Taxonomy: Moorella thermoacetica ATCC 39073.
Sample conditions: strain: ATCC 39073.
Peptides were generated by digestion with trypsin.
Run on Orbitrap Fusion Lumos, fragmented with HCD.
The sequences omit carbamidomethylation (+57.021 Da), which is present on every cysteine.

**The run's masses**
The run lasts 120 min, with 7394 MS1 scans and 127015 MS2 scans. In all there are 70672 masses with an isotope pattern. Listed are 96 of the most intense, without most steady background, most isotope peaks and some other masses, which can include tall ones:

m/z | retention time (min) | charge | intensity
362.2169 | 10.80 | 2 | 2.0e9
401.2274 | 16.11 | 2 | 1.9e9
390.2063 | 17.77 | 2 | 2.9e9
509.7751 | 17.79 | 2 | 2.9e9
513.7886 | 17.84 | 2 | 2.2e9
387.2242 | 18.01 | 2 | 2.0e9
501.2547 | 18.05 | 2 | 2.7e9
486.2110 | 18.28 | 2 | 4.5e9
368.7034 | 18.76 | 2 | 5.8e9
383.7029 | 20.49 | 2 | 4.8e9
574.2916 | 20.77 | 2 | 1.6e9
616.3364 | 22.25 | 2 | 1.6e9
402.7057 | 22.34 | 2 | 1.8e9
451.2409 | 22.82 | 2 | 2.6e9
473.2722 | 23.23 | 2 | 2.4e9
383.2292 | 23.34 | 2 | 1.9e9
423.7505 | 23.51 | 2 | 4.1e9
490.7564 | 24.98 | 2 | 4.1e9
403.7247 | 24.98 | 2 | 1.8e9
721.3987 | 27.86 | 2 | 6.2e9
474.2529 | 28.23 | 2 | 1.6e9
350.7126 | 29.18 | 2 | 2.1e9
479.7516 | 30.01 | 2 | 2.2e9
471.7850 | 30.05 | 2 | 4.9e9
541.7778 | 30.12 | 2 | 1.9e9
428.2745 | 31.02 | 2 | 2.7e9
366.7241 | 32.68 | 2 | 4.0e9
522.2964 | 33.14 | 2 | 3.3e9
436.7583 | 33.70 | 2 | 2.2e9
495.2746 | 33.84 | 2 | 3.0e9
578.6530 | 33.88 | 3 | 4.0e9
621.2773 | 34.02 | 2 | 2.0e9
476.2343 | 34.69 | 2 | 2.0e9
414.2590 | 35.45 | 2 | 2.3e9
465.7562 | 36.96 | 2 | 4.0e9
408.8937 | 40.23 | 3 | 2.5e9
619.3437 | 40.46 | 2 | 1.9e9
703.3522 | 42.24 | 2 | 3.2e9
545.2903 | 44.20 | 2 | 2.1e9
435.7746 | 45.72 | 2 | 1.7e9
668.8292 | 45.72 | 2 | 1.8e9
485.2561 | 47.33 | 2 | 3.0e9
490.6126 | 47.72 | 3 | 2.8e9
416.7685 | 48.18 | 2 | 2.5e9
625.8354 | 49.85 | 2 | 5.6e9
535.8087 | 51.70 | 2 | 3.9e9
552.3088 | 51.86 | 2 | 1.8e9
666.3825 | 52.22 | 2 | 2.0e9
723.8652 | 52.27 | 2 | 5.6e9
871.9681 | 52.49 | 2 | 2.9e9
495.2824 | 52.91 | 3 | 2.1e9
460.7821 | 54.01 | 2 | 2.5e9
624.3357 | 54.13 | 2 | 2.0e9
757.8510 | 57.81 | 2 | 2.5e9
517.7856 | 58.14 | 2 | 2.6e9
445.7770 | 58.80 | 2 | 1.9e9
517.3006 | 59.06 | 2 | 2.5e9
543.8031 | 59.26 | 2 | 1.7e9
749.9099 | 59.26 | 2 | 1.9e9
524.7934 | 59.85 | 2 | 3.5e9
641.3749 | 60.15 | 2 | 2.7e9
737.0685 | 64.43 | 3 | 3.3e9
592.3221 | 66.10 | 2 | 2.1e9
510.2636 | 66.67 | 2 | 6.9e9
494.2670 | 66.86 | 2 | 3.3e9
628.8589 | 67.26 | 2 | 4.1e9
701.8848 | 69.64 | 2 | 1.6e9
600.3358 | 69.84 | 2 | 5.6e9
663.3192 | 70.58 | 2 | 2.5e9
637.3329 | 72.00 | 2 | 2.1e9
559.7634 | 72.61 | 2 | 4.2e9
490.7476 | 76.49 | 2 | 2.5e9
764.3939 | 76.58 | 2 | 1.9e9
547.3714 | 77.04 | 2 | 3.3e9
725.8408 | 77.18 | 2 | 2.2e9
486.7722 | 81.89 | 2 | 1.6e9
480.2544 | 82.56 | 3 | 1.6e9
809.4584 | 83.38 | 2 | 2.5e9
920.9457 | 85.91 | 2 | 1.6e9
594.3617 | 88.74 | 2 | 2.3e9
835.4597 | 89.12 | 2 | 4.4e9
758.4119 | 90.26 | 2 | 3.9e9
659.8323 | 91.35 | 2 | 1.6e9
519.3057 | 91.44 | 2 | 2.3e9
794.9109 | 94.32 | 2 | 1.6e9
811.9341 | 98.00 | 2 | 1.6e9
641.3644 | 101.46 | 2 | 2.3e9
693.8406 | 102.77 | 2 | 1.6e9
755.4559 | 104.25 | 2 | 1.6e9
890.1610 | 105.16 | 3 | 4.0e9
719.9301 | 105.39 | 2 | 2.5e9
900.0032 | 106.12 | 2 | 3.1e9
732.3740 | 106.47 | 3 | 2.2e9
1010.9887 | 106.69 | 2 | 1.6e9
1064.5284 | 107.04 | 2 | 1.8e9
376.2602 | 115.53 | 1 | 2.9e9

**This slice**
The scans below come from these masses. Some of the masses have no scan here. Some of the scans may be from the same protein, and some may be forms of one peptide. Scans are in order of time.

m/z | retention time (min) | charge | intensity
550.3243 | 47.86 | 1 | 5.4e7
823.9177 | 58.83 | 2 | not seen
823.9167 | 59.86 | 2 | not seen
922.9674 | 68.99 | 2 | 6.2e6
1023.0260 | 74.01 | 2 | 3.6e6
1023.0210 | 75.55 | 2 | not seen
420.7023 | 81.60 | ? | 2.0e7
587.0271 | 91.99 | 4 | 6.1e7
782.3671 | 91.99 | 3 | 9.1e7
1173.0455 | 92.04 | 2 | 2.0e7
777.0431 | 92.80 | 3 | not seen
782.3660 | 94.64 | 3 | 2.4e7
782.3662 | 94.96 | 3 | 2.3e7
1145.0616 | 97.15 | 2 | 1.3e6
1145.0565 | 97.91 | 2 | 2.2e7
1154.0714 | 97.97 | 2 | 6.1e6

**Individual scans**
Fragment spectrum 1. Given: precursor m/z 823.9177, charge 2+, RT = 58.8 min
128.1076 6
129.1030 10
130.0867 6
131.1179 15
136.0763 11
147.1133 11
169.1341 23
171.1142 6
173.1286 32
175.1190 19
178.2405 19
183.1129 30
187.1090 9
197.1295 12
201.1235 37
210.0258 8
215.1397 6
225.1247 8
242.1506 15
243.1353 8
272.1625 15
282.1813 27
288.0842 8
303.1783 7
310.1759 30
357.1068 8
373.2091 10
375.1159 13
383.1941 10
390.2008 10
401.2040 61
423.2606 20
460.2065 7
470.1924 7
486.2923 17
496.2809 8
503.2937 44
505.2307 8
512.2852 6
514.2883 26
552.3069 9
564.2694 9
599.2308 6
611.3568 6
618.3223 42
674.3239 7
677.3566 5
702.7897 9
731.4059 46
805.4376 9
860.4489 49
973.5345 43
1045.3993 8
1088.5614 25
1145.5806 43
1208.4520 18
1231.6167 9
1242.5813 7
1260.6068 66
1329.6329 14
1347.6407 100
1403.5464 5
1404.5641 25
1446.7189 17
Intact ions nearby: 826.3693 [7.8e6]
Peaks accounted for: {"a2": 173.13, "y1": 175.12, "b2-18": 183.11, "int VS": 187.11, "b2": 201.12, "int LE-28": 215.14, "int LE-18": 225.12, "int LE": 243.14, "b3-18": 282.18, "int DGD": 288.08, "y2": 303.18, "int SDGD": 375.12, "y4": 503.29, "y5": 618.32, "y12^2+": 674.32, "y6": 731.41, "y7": 860.45, "y8": 973.53, "y9": 1088.56, "y10": 1145.58, "y11": 1260.61, "y12-18": 1329.63, "y12": 1347.64, "y13": 1446.72}
Peptide call: VTVSDGDLEIDTVQR (99%)

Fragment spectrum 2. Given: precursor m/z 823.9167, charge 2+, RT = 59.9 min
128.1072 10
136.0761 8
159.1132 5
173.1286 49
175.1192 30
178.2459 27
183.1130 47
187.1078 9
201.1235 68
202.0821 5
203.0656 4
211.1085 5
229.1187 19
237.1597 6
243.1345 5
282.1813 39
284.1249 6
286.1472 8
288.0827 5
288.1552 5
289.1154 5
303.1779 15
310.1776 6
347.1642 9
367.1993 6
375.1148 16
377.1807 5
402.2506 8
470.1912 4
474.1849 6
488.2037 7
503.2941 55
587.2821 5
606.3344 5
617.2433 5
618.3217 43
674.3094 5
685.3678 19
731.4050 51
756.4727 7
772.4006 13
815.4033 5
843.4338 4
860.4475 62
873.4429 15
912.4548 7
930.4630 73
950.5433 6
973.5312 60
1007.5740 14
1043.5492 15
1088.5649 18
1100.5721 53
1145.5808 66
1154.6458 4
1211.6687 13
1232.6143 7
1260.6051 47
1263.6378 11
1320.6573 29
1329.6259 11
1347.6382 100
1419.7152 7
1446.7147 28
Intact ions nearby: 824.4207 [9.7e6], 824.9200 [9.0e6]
The same precursor as scan 1. Shared peaks include scan 1's y6, y7, y8, y9, y10, y11, y12 and y13.
Peaks accounted for: {"int VS-28": 159.11, "a2": 173.13, "y1": 175.12, "b2-18": 183.11, "int VS": 187.11, "b2": 201.12, "int SD": 203.07, "int DL": 229.12, "int LE": 243.13, "b3-18": 282.18, "int DGD": 288.08, "int TVS": 288.16, "y2": 303.18, "int SDGD": 375.11, "y3": 402.25, "y4": 503.29, "y5": 618.32, "y6": 731.41, "precursor-17^2+": 815.40, "y7": 860.45, "y8": 973.53, "y9": 1088.56, "y10": 1145.58, "y11": 1260.61, "y12-18": 1329.63, "y12": 1347.64, "y13": 1446.71}
Peptide call: VTVSDGDLEIDTVQR (99%)

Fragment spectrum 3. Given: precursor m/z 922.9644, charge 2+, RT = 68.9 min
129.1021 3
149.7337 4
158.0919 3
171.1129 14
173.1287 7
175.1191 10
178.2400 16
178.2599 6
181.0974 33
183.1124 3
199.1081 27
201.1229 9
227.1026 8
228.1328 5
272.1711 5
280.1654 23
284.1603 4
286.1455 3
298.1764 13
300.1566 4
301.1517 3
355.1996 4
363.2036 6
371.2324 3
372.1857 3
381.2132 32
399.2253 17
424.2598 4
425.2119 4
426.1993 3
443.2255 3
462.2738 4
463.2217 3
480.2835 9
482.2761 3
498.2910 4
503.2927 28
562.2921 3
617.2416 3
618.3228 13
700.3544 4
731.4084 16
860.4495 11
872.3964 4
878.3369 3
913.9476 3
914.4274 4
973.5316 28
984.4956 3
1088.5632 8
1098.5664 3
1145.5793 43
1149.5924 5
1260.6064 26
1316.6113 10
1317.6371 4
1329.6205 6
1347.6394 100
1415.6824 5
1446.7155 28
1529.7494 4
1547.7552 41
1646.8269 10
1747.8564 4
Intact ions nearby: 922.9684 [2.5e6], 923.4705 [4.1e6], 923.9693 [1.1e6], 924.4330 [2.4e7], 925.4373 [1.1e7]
Relative to scan 1, the neutral mass is about 198.09 Da heavier. Shared peaks include scan 1's y6, y7, y8, y9, y10, y11, y12 and y13. Moved by the same mass: scan 1's b2 to 399.23 (b4 here).
Peaks accounted for: {"y1-17": 158.09, "a2": 171.11, "int TV-28": 173.13, "y1": 175.12, "b2-18": 181.10, "int TV-18": 183.11, "b2": 199.11, "int TV": 201.12, "int VQ": 228.13, "b3-18": 280.17, "b3": 298.18, "a4": 371.23, "b4-18": 381.21, "b4": 399.23, "b5-18": 480.28, "b5": 498.29, "y4": 503.29, "y5": 618.32, "b7": 700.35, "y6": 731.41, "y7": 860.45, "b9": 872.40, "precursor-18^2+": 913.95, "y8": 973.53, "y9": 1088.56, "y10": 1145.58, "y11": 1260.61, "y12-18": 1329.62, "y12": 1347.64, "y13": 1446.72, "y14-18": 1529.75, "y14": 1547.76, "y15": 1646.83, "y16": 1747.86}
Peptide call: PTVTVSDGDLEIDTVQR (99%)

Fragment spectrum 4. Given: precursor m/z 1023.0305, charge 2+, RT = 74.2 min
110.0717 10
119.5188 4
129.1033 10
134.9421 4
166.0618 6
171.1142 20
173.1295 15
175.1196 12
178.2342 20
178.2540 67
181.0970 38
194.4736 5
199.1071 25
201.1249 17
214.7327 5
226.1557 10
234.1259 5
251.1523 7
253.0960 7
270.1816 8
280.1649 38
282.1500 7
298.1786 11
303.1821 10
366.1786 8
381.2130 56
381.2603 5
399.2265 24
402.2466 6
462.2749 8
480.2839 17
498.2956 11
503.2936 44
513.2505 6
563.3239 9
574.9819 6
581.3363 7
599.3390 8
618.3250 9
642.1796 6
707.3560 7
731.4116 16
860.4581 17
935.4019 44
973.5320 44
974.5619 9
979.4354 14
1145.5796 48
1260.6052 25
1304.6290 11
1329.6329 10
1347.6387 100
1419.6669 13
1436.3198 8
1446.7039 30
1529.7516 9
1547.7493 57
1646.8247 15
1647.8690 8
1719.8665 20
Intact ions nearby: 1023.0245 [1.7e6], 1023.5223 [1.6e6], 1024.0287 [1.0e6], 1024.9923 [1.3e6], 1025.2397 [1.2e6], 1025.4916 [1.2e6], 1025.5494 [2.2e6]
Compared with scan 3, this peptide measures about 200.13 Da heavier. The peaks in common include scan 3's y7, y8, y10, y11, y12, y13, y14 and y15.
Peaks accounted for: {"int TP-28": 171.11, "a2": 173.13, "y1": 175.12, "int TP-18": 181.10, "int TP": 199.11, "b2": 201.12, "a3": 270.18, "b3-18": 280.16, "b3": 298.18, "y2": 303.18, "b4-18": 381.21, "b4": 399.23, "y3": 402.25, "b5-18": 480.28, "b5": 498.30, "y4": 503.29, "b6-18": 581.34, "b6": 599.34, "y5": 618.33, "y6": 731.41, "y7": 860.46, "y8": 973.53, "y10": 1145.58, "y11": 1260.61, "y12-18": 1329.63, "y12": 1347.64, "y13": 1446.70, "y14-18": 1529.75, "y14": 1547.75, "y15": 1646.82}
Peptide call: VTPTVTVSDGDLEIDTVQR (99%)

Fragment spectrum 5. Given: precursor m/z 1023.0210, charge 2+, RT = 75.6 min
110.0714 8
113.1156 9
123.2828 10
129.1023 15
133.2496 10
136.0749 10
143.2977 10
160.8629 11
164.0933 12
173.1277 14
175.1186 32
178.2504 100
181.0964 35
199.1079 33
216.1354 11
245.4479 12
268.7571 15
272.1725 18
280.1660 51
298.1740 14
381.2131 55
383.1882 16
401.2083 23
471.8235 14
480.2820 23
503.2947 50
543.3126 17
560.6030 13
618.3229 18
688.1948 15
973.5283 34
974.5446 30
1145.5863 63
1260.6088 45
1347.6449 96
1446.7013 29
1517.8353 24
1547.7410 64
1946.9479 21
Same precursor as scan 4. Shared peaks include scan 4's y4, y5, y8, y10, y11, y12, y13 and y14.
Peaks accounted for: {"a2": 173.13, "y1": 175.12, "int TP-18": 181.10, "int TP": 199.11, "b3-18": 280.17, "b3": 298.17, "b4-18": 381.21, "b5-18": 480.28, "y4": 503.29, "y5": 618.32, "y8": 973.53, "y10": 1145.59, "y11": 1260.61, "y12": 1347.64, "y13": 1446.70, "y14": 1547.74}
Peptide call: VTPTVTVSDGDLEIDTVQR (99%)

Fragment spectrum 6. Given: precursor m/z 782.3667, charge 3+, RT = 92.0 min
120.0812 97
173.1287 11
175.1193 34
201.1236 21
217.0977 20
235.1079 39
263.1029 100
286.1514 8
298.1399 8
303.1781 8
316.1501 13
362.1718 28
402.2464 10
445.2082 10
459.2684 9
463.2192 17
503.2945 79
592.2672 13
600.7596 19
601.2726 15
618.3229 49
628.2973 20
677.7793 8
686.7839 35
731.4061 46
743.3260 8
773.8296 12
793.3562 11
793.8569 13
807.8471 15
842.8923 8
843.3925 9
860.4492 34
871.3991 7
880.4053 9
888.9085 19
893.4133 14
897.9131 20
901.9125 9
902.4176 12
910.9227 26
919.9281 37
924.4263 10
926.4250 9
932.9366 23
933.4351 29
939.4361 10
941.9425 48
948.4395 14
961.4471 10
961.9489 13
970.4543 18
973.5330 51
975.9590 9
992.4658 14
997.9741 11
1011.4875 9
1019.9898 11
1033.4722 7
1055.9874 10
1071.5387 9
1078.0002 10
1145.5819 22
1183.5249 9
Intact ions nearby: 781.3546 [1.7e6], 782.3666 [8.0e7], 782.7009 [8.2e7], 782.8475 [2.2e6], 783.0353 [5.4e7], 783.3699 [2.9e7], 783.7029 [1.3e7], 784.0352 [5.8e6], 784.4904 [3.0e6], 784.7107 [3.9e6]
Compared with scan 4, the neutral mass is about 300.03 Da heavier. Shared peaks include scan 4's y2, y3, y4, y5, y6, y7, y8 and y10.
Peaks accounted for: {"imm. F": 120.08, "int VT-28": 173.13, "y1": 175.12, "int VT": 201.12, "a2": 235.11, "b2": 263.10, "y2-17": 286.15, "int DVT-18": 298.14, "y2": 303.18, "int DVT": 316.15, "b3": 362.17, "y3": 402.25, "b4-18": 445.21, "b4": 463.22, "y4": 503.29, "y5": 618.32, "y6": 731.41, "y14^2+": 793.36, "y14^2+ iso1": 793.86, "y15^2+": 842.89, "y15^2+ iso1": 843.39, "y7": 860.45, "y16^2+": 893.41, "y17-18^2+": 932.94, "y17-17^2+": 933.44, "y17^2+": 941.94, "y8": 973.53, "y18^2+": 992.47, "y9-17": 1071.54, "y10": 1145.58}
Peptide call: FDVTPTVTVSDGDLEIDTVQR, carrying a calcium ion in place of two protons (+37.947 Da) at an undetermined site (90%)

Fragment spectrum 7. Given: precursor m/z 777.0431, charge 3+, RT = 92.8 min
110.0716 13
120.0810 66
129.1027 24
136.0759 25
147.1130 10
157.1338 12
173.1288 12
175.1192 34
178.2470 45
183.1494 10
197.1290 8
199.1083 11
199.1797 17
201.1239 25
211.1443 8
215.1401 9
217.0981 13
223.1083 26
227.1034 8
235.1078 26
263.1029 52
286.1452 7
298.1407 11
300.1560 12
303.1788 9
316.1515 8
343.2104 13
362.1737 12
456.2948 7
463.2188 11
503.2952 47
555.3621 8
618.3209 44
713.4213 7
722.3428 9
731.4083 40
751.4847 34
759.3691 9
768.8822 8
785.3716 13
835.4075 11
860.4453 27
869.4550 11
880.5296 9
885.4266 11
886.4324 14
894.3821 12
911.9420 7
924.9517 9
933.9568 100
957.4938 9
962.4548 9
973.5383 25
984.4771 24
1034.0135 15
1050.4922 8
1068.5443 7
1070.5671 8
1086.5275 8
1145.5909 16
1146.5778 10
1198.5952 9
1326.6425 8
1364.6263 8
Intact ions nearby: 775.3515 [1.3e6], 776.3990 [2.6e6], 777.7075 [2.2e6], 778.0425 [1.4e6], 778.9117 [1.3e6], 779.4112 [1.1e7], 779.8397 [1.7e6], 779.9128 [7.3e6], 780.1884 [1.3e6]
Against scan 6, this peptide measures about 15.97 Da lighter. Recurring here: that scan's y1, y2, y4, y5, y6, y7, y8 and y10. Moved by the same mass, divided by the ion's charge: scan 6's y14^2+ to 785.37, y16^2+ to 885.43, y17^2+ to 933.96, y18^2+ to 984.48.
Peaks accounted for: {"imm. F": 120.08, "int VT-28": 173.13, "y1": 175.12, "int TP": 199.11, "int VT": 201.12, "a2": 235.11, "b2": 263.10, "int DVT-18": 298.14, "int TPT": 300.16, "y2": 303.18, "int DVT": 316.15, "b3": 362.17, "b4": 463.22, "y4": 503.30, "y5": 618.32, "y6": 731.41, "y14^2+": 785.37, "y7": 860.45, "y16^2+": 885.43, "y17-18^2+": 924.95, "y17^2+": 933.96, "y8": 973.54, "y18^2+": 984.48, "y19^2+": 1034.01, "y9-18": 1070.57, "y10": 1145.59}
Peptide call: FDVTPTVTVSDGDLEIDTVQR plus a sodium ion in place of a proton (+21.982 Da), site not determined (90%)

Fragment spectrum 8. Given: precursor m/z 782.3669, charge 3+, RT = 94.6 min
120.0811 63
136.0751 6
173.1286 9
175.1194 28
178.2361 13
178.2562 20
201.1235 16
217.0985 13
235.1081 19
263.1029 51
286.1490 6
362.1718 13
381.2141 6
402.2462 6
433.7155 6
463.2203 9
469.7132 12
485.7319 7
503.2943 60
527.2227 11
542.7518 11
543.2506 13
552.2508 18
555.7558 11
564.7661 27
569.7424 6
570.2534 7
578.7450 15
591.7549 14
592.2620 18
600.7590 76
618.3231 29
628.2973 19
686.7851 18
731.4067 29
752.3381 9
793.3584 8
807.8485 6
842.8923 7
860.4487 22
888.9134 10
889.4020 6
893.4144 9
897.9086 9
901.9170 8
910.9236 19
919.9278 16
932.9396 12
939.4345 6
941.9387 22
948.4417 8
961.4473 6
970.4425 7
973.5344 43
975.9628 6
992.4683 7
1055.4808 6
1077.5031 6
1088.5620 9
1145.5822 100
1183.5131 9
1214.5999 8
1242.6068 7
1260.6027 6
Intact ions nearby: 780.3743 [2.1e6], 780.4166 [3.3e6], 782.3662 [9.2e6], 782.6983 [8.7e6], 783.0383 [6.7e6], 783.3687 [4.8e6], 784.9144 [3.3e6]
The same precursor as scan 6, but 3 min later. Recurring here: that scan's y7, y8, y10, y14^2+, y15^2+, y16^2+, y17^2+ and y18^2+.
Peaks accounted for: {"imm. F": 120.08, "int VT-28": 173.13, "y1": 175.12, "int VT": 201.12, "a2": 235.11, "b2": 263.10, "y2-17": 286.15, "b3": 362.17, "y3": 402.25, "b4": 463.22, "y4": 503.29, "y5": 618.32, "y6": 731.41, "y14^2+": 793.36, "y15^2+": 842.89, "y7": 860.45, "y16^2+": 893.41, "y17-18^2+": 932.94, "y17^2+": 941.94, "y8": 973.53, "y18^2+": 992.47, "y9": 1088.56, "y10": 1145.58}
Peptide call: FDVTPTVTVSDGDLEIDTVQR and a calcium ion in place of two protons (+37.947 Da), position not fixed by the fragments (90%)

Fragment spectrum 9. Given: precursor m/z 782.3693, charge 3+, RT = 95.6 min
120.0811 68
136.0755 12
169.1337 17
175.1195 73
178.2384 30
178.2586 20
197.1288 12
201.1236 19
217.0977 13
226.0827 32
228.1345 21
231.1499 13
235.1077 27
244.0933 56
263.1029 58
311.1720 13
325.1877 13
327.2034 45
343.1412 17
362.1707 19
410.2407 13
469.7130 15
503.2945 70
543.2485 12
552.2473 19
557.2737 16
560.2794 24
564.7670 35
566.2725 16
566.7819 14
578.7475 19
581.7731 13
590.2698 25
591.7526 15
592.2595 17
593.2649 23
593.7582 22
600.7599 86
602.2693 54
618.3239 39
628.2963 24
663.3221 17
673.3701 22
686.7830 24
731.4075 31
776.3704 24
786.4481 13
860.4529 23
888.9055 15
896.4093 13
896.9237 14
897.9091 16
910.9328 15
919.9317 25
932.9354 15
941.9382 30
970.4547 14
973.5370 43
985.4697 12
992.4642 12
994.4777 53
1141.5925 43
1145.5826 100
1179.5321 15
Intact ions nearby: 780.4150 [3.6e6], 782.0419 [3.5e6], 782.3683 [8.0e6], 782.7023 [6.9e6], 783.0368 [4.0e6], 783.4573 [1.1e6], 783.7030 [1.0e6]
Same precursor as scan 8. A modification may sit on another residue here, which would move the fragments between the two sites. Shared peaks include that scan's y4, y5, y6, y7, y8, y10, y17^2+ and y18^2+.
Peaks accounted for: {"imm. F": 120.08, "y1": 175.12, "a2": 235.11, "b2": 263.10, "b3": 362.17, "y4": 503.29, "b5": 560.28, "y5": 618.32, "y6": 731.41, "precursor-18^3+": 776.37, "y7": 860.45, "y17-18^2+": 932.94, "y17^2+": 941.94, "y8": 973.54, "y18^2+": 992.46, "y10": 1145.58}
Peptide call: FDVTPTVTVSDGDLEIDTVQR, carrying a potassium ion in place of a proton (+37.956 Da) at an undetermined site (90%)

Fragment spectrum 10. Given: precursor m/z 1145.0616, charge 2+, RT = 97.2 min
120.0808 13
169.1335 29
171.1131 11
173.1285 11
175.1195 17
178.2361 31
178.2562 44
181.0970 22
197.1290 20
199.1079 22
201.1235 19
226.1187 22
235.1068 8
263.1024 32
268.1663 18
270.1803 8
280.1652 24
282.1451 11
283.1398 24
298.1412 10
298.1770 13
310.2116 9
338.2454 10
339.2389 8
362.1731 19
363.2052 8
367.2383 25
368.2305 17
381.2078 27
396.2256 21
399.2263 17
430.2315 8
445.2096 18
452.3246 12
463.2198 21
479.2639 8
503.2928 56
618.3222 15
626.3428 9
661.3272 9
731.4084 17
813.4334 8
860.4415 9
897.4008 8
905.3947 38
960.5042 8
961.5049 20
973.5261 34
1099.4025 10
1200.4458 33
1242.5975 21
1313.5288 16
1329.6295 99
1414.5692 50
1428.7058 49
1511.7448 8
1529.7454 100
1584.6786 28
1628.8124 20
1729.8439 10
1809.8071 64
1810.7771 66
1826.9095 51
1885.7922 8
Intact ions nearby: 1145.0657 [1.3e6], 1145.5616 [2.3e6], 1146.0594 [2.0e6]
Peaks accounted for: {"imm. F": 120.08, "int TP-28": 171.11, "int VT-28": 173.13, "y1": 175.12, "int TP-18": 181.10, "int TP": 199.11, "int VT": 201.12, "a2": 235.11, "b2": 263.10, "int VTP-18": 280.17, "int VTP": 298.18, "b3": 362.17, "int VTPT": 399.23, "b4-18": 445.21, "b4": 463.22, "y4": 503.29, "y5": 618.32, "b6": 661.33, "y6": 731.41, "y7": 860.44, "b9": 960.50, "y8": 973.53, "y11": 1242.60, "y12": 1329.63, "y13": 1428.71, "y14-18": 1511.74, "y14": 1529.75, "y15": 1628.81, "y16": 1729.84, "y17": 1826.91}
Peptide call: FDVTPTVTVSD[Dehydrated]GDLEIDTVQR (45%) or FDVTPTVTVSDGD[Dehydrated]LEIDTVQR (45%)

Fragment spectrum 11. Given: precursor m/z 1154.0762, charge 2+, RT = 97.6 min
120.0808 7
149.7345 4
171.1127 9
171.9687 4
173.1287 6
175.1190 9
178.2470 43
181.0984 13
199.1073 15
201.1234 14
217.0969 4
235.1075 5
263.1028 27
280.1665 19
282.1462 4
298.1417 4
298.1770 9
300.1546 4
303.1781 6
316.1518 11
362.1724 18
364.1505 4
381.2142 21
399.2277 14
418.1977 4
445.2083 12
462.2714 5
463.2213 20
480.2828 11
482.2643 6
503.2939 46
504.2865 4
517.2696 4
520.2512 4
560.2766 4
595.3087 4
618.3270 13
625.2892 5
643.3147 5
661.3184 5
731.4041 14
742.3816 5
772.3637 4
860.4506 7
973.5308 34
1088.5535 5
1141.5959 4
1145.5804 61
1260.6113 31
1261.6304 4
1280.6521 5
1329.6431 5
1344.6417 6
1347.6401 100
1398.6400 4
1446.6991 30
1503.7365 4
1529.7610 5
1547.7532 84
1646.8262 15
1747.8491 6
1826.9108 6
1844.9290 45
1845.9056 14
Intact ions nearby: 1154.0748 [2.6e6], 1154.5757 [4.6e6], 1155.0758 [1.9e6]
Relative to scan 7, the neutral mass is about 21.97 Da lighter. Shared peaks include that scan's y1, y2, y4, y5, y6, y7, y8 and y10.
Peaks accounted for: {"imm. F": 120.08, "int TP-28": 171.11, "int VT-28": 173.13, "y1": 175.12, "int TP-18": 181.10, "int TP": 199.11, "int VT": 201.12, "a2": 235.11, "b2": 263.10, "int VTP-18": 280.17, "int TPT-18": 282.15, "int DVT-18": 298.14, "int VTP": 298.18, "int TPT": 300.15, "y2": 303.18, "int DVT": 316.15, "b3": 362.17, "b4-18": 445.21, "b4": 463.22, "y4": 503.29, "b5": 560.28, "y5": 618.33, "b6-18": 643.31, "b6": 661.32, "y6": 731.40, "b7-18": 742.38, "y7": 860.45, "y8": 973.53, "y9": 1088.55, "y10": 1145.58, "y11": 1260.61, "y12-18": 1329.64, "y12": 1347.64, "y13": 1446.70, "y14-18": 1529.76, "y14": 1547.75, "y15": 1646.83, "y17-18": 1826.91, "y17": 1844.93}
Peptide call: FDVTPTVTVSDGDLEIDTVQR (99%)

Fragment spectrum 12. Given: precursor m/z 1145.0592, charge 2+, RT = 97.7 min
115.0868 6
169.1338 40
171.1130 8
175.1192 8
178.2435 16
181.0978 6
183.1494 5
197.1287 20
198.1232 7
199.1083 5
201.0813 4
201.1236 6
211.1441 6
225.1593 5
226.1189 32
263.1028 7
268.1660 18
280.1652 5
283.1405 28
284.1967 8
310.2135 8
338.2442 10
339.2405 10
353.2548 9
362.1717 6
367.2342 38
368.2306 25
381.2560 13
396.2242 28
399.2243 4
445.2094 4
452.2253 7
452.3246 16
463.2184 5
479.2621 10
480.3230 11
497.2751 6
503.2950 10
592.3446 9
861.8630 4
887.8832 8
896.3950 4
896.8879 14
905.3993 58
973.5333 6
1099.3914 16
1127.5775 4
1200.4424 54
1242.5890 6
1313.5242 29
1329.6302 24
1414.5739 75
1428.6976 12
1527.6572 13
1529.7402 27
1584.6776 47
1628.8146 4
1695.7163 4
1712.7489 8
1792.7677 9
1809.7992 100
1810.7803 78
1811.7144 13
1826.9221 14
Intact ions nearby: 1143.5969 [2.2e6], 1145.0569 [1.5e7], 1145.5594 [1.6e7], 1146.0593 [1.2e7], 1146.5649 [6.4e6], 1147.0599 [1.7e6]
Peaks accounted for: {"y1": 175.12, "b2": 263.10, "b3": 362.17, "b4-18": 445.21, "b4": 463.22, "y4": 503.30, "y8": 973.53, "y10": 1127.58, "y11": 1242.59, "y12": 1329.63, "y13": 1428.70, "y14": 1529.74, "y15": 1628.81, "y17": 1826.92}
Peptide call: FDVTPTVTVSDGD[Dehydrated]LEIDTVQR (35%)

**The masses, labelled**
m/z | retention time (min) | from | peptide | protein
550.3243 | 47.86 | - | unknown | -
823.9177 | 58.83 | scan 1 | VTVSDGDLEIDTVQR | Copper amine oxidase-like protein (Q2RG10)
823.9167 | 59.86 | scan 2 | VTVSDGDLEIDTVQR | Copper amine oxidase-like protein (Q2RG10)
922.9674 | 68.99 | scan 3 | PTVTVSDGDLEIDTVQR | Copper amine oxidase-like protein (Q2RG10)
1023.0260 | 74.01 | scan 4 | VTPTVTVSDGDLEIDTVQR | Copper amine oxidase-like protein (Q2RG10)
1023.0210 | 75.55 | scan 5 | VTPTVTVSDGDLEIDTVQR | Copper amine oxidase-like protein (Q2RG10)
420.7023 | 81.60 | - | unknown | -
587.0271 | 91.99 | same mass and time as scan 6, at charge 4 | FDVTPTVTVSDGDLEIDTVQR with a calcium ion in place of two protons (+37.947 Da) (unlocalised) | Copper amine oxidase-like protein (Q2RG10)
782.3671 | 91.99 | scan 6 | FDVTPTVTVSDGDLEIDTVQR with a calcium ion in place of two protons (+37.947 Da) (unlocalised) | Copper amine oxidase-like protein (Q2RG10)
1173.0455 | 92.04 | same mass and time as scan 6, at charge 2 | FDVTPTVTVSDGDLEIDTVQR and a calcium ion in place of two protons (+37.947 Da), position not fixed by the fragments | Copper amine oxidase-like protein (Q2RG10)
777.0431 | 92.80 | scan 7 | FDVTPTVTVSDGDLEIDTVQR with a sodium ion in place of a proton (+21.982 Da); the site is not settled | Copper amine oxidase-like protein (Q2RG10)
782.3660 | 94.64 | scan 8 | FDVTPTVTVSDGDLEIDTVQR and a calcium ion in place of two protons (+37.947 Da), position not fixed by the fragments | Copper amine oxidase-like protein (Q2RG10)
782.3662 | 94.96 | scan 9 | FDVTPTVTVSDGDLEIDTVQR + a potassium ion in place of a proton (+37.956 Da) (site open) | Copper amine oxidase-like protein (Q2RG10)
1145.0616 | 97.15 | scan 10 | FDVTPTVTVSD[Dehydrated]GDLEIDTVQR (site uncertain) | Copper amine oxidase-like protein (Q2RG10)
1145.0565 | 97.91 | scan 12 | FDVTPTVTVSDGD[Dehydrated]LEIDTVQR (only a guess) | Copper amine oxidase-like protein (Q2RG10), if the peptide is right
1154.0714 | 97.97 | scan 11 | FDVTPTVTVSDGDLEIDTVQR | Copper amine oxidase-like protein (Q2RG10)

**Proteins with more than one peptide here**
- Scans 1, 2, 3, 4, 5, 6, 7, 8, 9, 10 and 11: 4 peptides of Copper amine oxidase-like protein (Moth_2343, Q2RG10). These scans cover residues 525-545 of its 751 residues. Scan 12 may belong here too.